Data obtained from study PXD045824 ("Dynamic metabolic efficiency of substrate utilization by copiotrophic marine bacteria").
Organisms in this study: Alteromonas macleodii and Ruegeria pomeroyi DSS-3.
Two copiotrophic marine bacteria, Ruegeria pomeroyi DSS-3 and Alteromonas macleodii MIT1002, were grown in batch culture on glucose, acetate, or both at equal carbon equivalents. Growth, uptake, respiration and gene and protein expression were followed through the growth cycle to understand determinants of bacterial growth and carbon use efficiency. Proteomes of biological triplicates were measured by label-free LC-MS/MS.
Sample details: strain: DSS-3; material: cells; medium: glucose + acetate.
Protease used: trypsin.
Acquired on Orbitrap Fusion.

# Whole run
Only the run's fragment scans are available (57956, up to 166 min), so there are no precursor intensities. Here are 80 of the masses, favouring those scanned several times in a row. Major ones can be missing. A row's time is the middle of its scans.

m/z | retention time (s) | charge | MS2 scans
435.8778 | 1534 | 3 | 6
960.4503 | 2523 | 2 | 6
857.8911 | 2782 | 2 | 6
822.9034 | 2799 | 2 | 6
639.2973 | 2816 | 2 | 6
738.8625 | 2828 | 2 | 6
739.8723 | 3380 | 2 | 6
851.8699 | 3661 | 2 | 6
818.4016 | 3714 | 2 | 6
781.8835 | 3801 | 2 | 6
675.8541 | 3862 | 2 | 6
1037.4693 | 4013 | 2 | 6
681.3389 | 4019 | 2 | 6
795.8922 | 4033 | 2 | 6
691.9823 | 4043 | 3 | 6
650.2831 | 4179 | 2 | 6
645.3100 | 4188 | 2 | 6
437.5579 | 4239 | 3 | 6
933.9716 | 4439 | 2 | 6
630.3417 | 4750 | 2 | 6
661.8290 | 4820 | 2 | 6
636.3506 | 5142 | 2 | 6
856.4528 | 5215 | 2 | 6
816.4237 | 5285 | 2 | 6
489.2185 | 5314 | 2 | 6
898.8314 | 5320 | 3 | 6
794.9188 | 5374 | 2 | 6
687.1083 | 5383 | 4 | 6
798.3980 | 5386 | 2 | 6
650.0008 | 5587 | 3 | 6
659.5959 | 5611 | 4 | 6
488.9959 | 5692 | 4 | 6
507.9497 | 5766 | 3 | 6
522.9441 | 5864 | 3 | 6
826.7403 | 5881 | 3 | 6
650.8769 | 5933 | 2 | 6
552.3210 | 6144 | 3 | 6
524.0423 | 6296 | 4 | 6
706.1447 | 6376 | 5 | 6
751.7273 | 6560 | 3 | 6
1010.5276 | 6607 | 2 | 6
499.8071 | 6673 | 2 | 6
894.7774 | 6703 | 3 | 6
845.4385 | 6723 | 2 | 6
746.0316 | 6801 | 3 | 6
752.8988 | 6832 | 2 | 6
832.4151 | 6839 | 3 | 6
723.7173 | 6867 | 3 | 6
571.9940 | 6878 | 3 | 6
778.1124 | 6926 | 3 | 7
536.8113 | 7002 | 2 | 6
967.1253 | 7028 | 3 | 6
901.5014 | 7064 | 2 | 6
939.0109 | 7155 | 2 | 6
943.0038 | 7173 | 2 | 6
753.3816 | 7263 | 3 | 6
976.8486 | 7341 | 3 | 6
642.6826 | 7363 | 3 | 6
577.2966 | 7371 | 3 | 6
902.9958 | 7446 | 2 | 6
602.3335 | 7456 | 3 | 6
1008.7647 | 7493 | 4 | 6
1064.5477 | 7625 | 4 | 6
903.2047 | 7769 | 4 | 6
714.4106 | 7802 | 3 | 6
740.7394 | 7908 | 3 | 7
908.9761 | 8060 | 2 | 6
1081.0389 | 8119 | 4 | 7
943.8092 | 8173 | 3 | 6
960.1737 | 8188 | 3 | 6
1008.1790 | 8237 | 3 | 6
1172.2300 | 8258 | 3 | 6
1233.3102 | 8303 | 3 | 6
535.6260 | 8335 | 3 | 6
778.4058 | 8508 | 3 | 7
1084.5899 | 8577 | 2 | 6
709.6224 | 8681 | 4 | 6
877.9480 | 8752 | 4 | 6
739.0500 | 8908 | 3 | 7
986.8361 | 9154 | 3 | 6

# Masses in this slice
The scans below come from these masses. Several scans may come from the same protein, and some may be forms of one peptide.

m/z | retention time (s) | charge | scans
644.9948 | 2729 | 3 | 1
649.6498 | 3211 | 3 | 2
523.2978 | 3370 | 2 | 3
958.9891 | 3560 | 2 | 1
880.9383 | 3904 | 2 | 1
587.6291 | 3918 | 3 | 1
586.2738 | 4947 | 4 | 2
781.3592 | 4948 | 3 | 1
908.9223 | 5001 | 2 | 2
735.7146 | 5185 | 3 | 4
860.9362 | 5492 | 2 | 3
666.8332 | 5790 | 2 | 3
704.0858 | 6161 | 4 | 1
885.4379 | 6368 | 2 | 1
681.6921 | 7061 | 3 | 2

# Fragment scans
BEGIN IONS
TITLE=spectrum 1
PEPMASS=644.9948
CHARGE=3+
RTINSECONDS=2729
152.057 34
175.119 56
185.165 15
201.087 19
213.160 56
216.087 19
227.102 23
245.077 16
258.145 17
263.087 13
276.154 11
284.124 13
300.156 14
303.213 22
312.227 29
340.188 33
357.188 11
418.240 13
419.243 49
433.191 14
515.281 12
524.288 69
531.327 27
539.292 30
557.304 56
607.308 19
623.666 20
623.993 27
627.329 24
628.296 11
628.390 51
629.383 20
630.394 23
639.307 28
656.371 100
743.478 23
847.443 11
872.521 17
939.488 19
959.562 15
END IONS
Fragment ions:
656.371  b6
557.304  b5
539.292  b5-H2O
639.307  y11^2
623.666  p-CH4SO^3
607.308  y11-CH4SO^2
939.488  b9
258.145  y2-H2O
284.124  internal PAD
357.188  b3
847.443  y7
276.154  y2
Candidates: {"RAEISVPADM(ox)DKTQVEK": "90%"}
Source protein: Leucine--tRNA ligase (leuS, Q5LMY0)
Probable second peptide in the scan: GTGNSELVLDRK, 2+, precursor 644.85. Ions: y2 303.213, y3 418.240, y4 531.327, y5 630.394, y6 743.478, y7 872.521

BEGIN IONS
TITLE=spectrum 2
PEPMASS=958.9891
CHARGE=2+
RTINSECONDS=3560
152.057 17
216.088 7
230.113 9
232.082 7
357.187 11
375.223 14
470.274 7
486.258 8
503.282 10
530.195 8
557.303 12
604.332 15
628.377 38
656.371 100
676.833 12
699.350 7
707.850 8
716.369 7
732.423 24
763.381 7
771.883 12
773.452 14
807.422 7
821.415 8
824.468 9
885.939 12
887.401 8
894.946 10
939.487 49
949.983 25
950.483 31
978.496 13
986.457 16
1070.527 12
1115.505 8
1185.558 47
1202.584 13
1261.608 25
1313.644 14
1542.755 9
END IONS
Relative to scan 1, the neutral mass is about 16.00 Da lighter. The peaks in common include that scan's b3, b5, b6 and b9.
Fragment ions:
656.371  b6
939.487  b9
1185.558  b11
628.377  a6
950.483  p-NH3^2
1261.608  y11
949.983  p-H2O^2
732.423  y6
604.332  y5
1313.644  b12
375.223  y3
978.496  y8
557.303  b5
1070.527  b10
771.883  b14^2
885.939  b16^2
357.187  b3
503.282  y4
1542.755  b14
824.468  b8
230.113  internal TQ
707.850  b13^2
821.415  b15^2
486.258  y4-NH3
530.195  internal PADMD
470.274  b4
Candidates: {"RAEISVPADMDKTQVEK": "99%"}
Source protein: Leucine--tRNA ligase (leuS, Q5LMY0)

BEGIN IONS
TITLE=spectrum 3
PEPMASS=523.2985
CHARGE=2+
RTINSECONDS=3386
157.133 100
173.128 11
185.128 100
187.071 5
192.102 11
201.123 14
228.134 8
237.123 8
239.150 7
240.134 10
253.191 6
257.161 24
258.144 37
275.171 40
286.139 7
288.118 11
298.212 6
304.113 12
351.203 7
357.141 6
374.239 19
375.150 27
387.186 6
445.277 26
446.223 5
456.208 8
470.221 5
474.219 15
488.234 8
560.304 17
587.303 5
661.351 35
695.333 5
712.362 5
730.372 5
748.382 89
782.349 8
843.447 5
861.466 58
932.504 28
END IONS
Fragment ions:
185.128  b2
157.133  a2
748.382  y7
861.466  y8
275.171  y2
258.144  y2-NH3
661.351  y6
932.504  y9
375.150  internal STDA
445.277  y4
257.161  y2-H2O
374.239  y3
560.304  y5
201.123  internal LS
304.113  internal STD
173.128  internal LS-CO
288.118  internal TDA
228.134  internal VQ
286.139  internal DAV
387.186  internal TDAV
298.212  b3
187.071  internal DA
730.372  y7-H2O
Candidates: {"LALSTDAVQK": "99%"}
Source protein: Leucine--tRNA ligase (leuS, Q5LMY0)

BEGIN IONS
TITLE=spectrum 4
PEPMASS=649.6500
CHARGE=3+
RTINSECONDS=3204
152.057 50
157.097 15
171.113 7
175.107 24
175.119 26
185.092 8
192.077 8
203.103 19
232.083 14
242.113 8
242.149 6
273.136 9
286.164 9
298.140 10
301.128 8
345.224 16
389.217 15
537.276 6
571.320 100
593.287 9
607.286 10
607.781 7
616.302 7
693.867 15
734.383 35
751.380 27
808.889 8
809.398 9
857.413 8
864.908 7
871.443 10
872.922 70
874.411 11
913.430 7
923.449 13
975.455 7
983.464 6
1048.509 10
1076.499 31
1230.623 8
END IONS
Fragment ions:
571.320  y5
872.922  y15^2
734.383  y6
1076.499  b10
751.380  y12^2
175.119  y1
175.107  a2
203.103  b2
345.224  y3
693.867  y11^2
923.449  y16^2
871.443  y7
298.140  internal PEA
1048.509  a10
607.286  b11^2
273.136  internal YH-CO
286.164  y5^2
301.128  internal YH
242.113  b3-H2O
1230.623  y10
185.092  b2-H2O
808.889  y13^2
171.113  internal AV
913.430  b9
Candidates: {"TTGADDRPVYHYPEAVR": "99%"}
Source protein: Leucine--tRNA ligase (leuS, Q5LMY0)

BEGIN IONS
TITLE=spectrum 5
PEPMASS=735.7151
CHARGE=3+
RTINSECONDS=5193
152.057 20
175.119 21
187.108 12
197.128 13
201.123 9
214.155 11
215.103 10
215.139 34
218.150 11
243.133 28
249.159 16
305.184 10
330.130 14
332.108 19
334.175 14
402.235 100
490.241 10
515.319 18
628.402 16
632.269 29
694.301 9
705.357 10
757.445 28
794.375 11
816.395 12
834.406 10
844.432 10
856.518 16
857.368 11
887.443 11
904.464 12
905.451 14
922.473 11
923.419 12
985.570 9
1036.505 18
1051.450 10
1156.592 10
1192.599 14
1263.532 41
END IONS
Fragment ions:
402.235  y4
215.139  a2
243.133  b2
757.445  y7
515.319  y5
856.518  y8
628.402  y6
249.159  y5-H2O^2
334.175  internal GYL
218.150  y2
705.357  b7
305.184  y3
201.123  y2-NH3
Candidates: {"LEGGKGYLEDGTEVEIIPSAK": "98%"}
Source protein: Leucine--tRNA ligase (leuS, Q5LMY0)
Probable second peptide in the scan: QIGAHLSGSALTDDVDVPDGHYAEDTMK, 4+, precursor 736.34. Ions: y7 857.368, b10 922.473, y9 1051.450, y11 1263.532

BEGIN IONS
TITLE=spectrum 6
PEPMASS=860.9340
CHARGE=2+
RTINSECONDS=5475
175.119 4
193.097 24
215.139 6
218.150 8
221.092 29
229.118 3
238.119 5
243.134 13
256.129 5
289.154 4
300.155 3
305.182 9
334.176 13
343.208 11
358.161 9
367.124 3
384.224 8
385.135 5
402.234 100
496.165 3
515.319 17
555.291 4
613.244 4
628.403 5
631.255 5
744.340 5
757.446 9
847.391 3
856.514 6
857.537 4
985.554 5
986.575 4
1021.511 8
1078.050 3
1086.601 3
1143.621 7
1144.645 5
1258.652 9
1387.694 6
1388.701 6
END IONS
Compared with scan 5, the neutral mass is about 484.27 Da lighter. The peaks in common include scan 5's y2, y3, y4, y5, y6, y7 and y8. Shifted by that mass: scan 5's b7 to 221.092 (b2 here).
Fragment ions:
402.234  y4
221.092  b2
193.097  a2
515.319  y5
243.134  internal LE
334.176  b3
1258.652  y12
358.161  internal LED
757.446  y7
305.182  y3
384.224  y4-H2O
218.150  y2
1143.621  y11
1388.701  y13 13C
856.514  y8
215.139  internal LE-CO
1387.694  y13
628.403  y6
256.129  internal PSA
238.119  internal PSA-H2O
985.554  y9
229.118  internal EV
1086.601  y10
Candidates: {"GYLEDGTEVEIIPSAK": "99%"}
Source protein: Leucine--tRNA ligase (leuS, Q5LMY0)

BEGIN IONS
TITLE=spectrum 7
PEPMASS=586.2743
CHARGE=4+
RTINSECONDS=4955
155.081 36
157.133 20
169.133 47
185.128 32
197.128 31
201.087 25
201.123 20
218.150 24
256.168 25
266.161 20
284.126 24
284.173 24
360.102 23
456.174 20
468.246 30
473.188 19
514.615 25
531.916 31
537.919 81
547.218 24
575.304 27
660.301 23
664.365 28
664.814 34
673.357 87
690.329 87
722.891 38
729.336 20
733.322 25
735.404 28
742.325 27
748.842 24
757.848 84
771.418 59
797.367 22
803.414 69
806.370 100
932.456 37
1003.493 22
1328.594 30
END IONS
Fragment ions:
806.370  y14^2
757.848  y13^2
537.919  y14^3
664.814  y11^2
185.128  b2
256.168  b3
748.842  y13-H2O^2
284.173  y2
284.126  internal PGE
660.301  b7
797.367  y14-H2O^2
157.133  a2
456.174  internal PGEGD
729.336  y12^2
266.161  y2-H2O
Candidates: {"IAAMDSAAPGEGDDDLLREMHK": "90%"}
Source protein: Leucine--tRNA ligase (leuS, Q5LMY0)
Probable second peptide in the scan: EVKEPVAAEIDDELAK, 3+, precursor 585.97. Ions: y2 218.150, y5 575.304, y6 690.329, y7 803.414, y8 932.456, y9 1003.493

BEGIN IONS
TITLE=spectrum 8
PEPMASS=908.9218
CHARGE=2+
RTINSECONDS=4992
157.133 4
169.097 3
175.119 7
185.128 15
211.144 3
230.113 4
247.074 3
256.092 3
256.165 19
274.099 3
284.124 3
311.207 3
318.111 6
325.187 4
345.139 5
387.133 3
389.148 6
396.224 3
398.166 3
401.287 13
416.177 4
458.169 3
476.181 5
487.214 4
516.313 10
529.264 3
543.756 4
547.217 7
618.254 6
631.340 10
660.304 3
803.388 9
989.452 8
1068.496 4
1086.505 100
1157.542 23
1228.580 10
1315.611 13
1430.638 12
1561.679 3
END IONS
Against scan 7, the neutral mass is about 525.24 Da lighter. The peaks in common include that scan's b2, b3 and b7. Moved by the same mass, divided by the ion's charge: that scan's y14^2 to 543.756 (y10^2 here).
Fragment ions:
1086.505  y10
1157.542  y11
256.165  b3
185.128  b2
401.287  y3
1315.611  y13
1430.638  y14
516.313  y4
1228.580  y12
631.340  y5
803.388  y7
989.452  y9
175.119  y1
318.111  internal AMD
389.148  internal AAMD
345.139  internal DSAA
157.133  a2
543.756  y10^2
230.113  internal SAA
1068.496  y10-H2O
247.074  internal MD
660.304  b7
1561.679  y15
169.097  internal AP
284.124  internal PGE
Candidates: {"IAAMDSAAPGEGDDDLLR": "99%"}
Source protein: Leucine--tRNA ligase (leuS, Q5LMY0)

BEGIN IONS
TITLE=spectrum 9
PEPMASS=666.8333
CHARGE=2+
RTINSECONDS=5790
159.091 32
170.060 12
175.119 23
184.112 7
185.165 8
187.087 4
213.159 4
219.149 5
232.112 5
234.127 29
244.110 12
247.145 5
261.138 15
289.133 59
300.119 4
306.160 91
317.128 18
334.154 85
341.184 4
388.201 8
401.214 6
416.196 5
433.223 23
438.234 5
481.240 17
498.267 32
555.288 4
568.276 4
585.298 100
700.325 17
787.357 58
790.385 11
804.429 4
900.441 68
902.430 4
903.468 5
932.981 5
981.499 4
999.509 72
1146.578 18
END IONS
Fragment ions:
585.298  y5
306.160  a2
334.154  b2
999.509  y9
900.441  y8
787.357  y7
159.091  immonium W
498.267  y4
175.119  y1
433.223  b3
1146.578  y10
700.325  y6
481.240  y4-NH3
185.165  internal VL-CO
401.214  y3
219.149  internal FV-CO
247.145  internal FV
213.159  internal VL
300.119  internal DSP
568.276  y5-NH3
981.499  y9-H2O
Candidates: {"WFVLSDSPPER": "99%"}
Source protein: Leucine--tRNA ligase (leuS, Q5LMY0)

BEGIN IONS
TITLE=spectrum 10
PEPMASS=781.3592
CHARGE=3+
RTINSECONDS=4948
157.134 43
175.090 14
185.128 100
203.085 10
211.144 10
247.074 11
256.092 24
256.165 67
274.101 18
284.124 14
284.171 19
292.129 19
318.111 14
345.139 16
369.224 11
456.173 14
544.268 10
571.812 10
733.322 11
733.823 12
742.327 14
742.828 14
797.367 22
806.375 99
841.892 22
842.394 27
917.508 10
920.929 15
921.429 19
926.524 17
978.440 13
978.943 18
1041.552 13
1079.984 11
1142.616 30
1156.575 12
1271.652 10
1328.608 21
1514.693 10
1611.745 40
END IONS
The same neutral mass as scan 7, at another charge and at about the same time. Recurring here: that scan's b2, b3, y2 and y14^2.
Fragment ions:
185.128  b2
806.375  y14^2
256.165  b3
157.134  a2
1611.745  y14
842.394  y15^2 13C
256.092  internal DSA-H2O
841.892  y15^2
797.367  y14-H2O^2
921.429  y17^2 13C
284.171  y2
978.943  y18^2 13C
274.101  internal DSA
926.524  y7
345.139  internal DSAA
920.929  y17^2
175.090  internal AM-CO
318.111  internal AMD
284.124  internal PGE
456.173  internal PGEGD
978.440  y18^2
1041.552  y8
1156.575  y9
247.074  internal MD
203.085  internal AM
1514.693  y13
Candidates: {"IAAMDSAAPGEGDDDLLREMHK": "99%"}
Source protein: Leucine--tRNA ligase (leuS, Q5LMY0)

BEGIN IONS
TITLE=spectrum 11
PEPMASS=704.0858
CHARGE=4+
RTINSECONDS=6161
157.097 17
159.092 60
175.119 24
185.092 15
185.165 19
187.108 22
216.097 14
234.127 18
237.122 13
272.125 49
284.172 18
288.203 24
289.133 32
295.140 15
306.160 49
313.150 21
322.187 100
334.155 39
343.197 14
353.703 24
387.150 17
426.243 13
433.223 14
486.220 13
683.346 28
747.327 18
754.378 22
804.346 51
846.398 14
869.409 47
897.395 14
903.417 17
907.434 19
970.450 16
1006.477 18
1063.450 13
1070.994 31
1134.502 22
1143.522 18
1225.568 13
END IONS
Fragment ions:
159.092  immonium W
306.160  a2
272.125  internal AEA
869.409  y9
334.155  b2
683.346  y7
754.378  y8
1134.502  y21^2
284.172  y2
387.150  internal SDSP
970.450  y10
433.223  b3
426.243  y4
Candidates: {"WFVLSDSPPERDVEWTDAGAEAAHK": "90%"}
Source protein: Leucine--tRNA ligase (leuS, Q5LMY0)

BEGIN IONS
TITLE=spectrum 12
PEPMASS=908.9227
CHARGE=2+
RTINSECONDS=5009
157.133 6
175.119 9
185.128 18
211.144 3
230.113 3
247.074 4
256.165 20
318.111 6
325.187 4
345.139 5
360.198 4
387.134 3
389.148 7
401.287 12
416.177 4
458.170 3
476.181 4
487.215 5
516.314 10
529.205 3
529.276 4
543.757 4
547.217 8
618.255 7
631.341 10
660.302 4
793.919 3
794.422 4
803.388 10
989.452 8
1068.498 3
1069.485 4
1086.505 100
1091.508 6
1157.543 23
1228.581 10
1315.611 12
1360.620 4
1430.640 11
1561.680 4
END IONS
Same precursor as scan 8 and at about the same time. Recurring here: scan 8's y9, y10, y10^2, y11, y12, y13, y14 and y15.
Fragment ions:
1086.505  y10
1157.543  y11
256.165  b3
185.128  b2
1315.611  y13
401.287  y3
1430.640  y14
516.314  y4
1228.581  y12
803.388  y7
631.341  y5
175.119  y1
989.452  y9
389.148  internal AAMD
157.133  a2
318.111  internal AMD
345.139  internal DSAA
660.302  b7
1069.485  y10-NH3
1561.680  y15
543.757  y10^2
247.074  internal MD
1068.498  y10-H2O
230.113  internal SAA
Candidates: {"IAAMDSAAPGEGDDDLLR": "99%"}
Source protein: Leucine--tRNA ligase (leuS, Q5LMY0)

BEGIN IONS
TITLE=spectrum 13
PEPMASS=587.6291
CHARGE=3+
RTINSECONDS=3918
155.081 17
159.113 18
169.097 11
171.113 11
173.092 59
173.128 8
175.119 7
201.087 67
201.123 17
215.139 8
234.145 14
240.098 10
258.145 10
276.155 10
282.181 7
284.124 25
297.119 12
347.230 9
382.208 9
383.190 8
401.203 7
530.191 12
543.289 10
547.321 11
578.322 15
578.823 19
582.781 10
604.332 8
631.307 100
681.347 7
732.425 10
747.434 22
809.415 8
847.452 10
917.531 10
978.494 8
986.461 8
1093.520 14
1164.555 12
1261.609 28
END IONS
Relative to scan 2, this peptide measures about 156.10 Da lighter. Shared peaks include scan 2's y5, y6, y8 and y11. Moved by the same mass: that scan's b3 to 201.087 (b2 here), b5 to 401.203 (b4 here).
Fragment ions:
631.307  y11^2
201.087  b2
173.092  a2
1261.609  y11
284.124  internal PAD
201.123  internal IS
1093.520  y9
530.191  internal PADMD
1164.555  y10
169.097  internal PA
582.781  y10^2
258.145  y2-H2O
276.155  y2
847.452  y7
732.425  y6
604.332  y5
383.190  b4-H2O
978.494  y8
173.128  internal IS-CO
401.203  b4
Candidates: {"AEISVPADMDKTQVEK": "99%"}
Source protein: Leucine--tRNA ligase (leuS, Q5LMY0)

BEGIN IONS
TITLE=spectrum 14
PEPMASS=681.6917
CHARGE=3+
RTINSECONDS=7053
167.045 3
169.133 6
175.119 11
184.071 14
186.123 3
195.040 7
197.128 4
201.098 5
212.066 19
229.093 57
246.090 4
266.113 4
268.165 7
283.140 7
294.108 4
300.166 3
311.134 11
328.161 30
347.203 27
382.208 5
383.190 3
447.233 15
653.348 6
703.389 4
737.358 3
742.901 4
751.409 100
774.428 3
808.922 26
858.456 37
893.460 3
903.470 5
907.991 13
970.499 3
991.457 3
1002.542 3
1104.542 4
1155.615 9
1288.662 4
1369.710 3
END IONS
Fragment ions:
751.409  y14^2
229.093  b2
858.456  y16^2
328.161  b3
347.203  y3
808.922  y15^2
212.066  b2-NH3
447.233  y8^2
907.991  y17^2
175.119  y1
311.134  b3-NH3
268.165  internal PVA
653.348  y12^2
169.133  internal PV-CO
201.098  a2
1104.542  y10-NH3
1288.662  y12-NH3
742.901  y14-NH3^2
197.128  internal PV
300.166  a3
991.457  y9-NH3
737.358  y7
383.190  internal DPVA
893.460  y8
Candidates: {"NNVVDPVAIIDRFGADTAR": "99%"}
Source protein: Leucine--tRNA ligase (leuS, Q5LMY0)

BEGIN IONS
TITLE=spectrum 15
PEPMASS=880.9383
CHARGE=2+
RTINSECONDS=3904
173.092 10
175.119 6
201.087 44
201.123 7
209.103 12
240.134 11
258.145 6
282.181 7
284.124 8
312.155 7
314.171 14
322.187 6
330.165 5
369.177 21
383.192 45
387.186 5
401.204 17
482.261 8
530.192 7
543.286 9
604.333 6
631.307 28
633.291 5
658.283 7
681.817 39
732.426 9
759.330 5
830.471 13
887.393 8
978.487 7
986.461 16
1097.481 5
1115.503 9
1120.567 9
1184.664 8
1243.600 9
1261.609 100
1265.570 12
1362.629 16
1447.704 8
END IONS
The same neutral mass as scan 13, in a different charge state and at about the same time. Shared peaks include that scan's b2, b4, y5, y6, y8, y11 and y11^2.
Fragment ions:
1261.609  y11
383.192  b4-H2O
201.087  b2
631.307  y11^2
401.204  b4
314.171  b3
173.092  a2
1243.600  y11-H2O
732.426  y6
482.261  b5-H2O
1447.704  y13
284.124  internal PAD
201.123  internal IS
530.192  internal PADMD
978.487  y8
658.283  internal PADMDK
604.333  y5
258.145  y2-H2O
Candidates: {"AEISVPADMDKTQVEK": "90%"}
Source protein: Leucine--tRNA ligase (leuS, Q5LMY0)
Probable second peptide in the scan: ITDAPPADDSYITNNR, 2+, precursor 881.91. Ions: y1 175.119, b3 330.165, y9 1097.481, y11 1265.570, y12 1362.629

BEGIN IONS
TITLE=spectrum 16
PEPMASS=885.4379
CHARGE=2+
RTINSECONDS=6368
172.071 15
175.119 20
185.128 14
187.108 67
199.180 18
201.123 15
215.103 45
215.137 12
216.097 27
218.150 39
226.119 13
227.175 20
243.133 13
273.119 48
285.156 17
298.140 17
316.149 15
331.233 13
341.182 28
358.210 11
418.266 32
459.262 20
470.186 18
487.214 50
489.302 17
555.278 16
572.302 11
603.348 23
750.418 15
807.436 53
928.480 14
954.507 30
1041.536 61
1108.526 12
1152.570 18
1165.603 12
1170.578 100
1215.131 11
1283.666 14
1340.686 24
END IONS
Fragment ions:
1170.578  y11
187.108  a2
1041.536  y10
807.436  y8
487.214  b5
273.119  internal TNG
215.103  b2
218.150  y2
418.266  y4
954.507  y9
216.097  internal TN
1340.686  y13
603.348  y6
470.186  b5-NH3
1152.570  y11-H2O
285.156  internal NGI
298.140  b3-H2O
489.302  y5
201.123  y2-NH3
172.071  internal NG
316.149  b3
750.418  y7
1283.666  y12
185.128  internal IA
243.133  internal IE
331.233  y3
215.137  internal IE-CO
Candidates: {"DVTNGIESFGFNASIAK": "99%"}
Source protein: Leucine--tRNA ligase (leuS, Q5LMY0)

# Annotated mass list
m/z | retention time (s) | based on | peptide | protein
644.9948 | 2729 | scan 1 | RAEISVPADM(ox)DKTQVEK | leuS
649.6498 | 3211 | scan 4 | TTGADDRPVYHYPEAVR | leuS
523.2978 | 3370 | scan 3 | LALSTDAVQK | leuS
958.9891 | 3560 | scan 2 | RAEISVPADMDKTQVEK | leuS
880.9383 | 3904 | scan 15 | AEISVPADMDKTQVEK | leuS
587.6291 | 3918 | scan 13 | AEISVPADMDKTQVEK | leuS
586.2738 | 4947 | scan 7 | IAAMDSAAPGEGDDDLLREMHK | leuS
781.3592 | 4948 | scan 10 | IAAMDSAAPGEGDDDLLREMHK | leuS
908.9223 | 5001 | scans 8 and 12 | IAAMDSAAPGEGDDDLLR | leuS
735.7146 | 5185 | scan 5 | LEGGKGYLEDGTEVEIIPSAK | leuS
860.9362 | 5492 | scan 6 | GYLEDGTEVEIIPSAK | leuS
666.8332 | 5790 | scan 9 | WFVLSDSPPER | leuS
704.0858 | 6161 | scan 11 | WFVLSDSPPERDVEWTDAGAEAAHK | leuS
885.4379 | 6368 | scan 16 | DVTNGIESFGFNASIAK | leuS
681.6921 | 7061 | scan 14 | NNVVDPVAIIDRFGADTAR | leuS

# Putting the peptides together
- Scans 1, 2, 3, 4, 5, 6, 7, 8, 9, 10, 11, 12, 13, 14, 15 and 16: 12 peptides of Leucine--tRNA ligase (leuS, Q5LMY0). These scans cover residues 586-623, 629-672, 684-705, 709-725 and 804-830 of its 852 residues.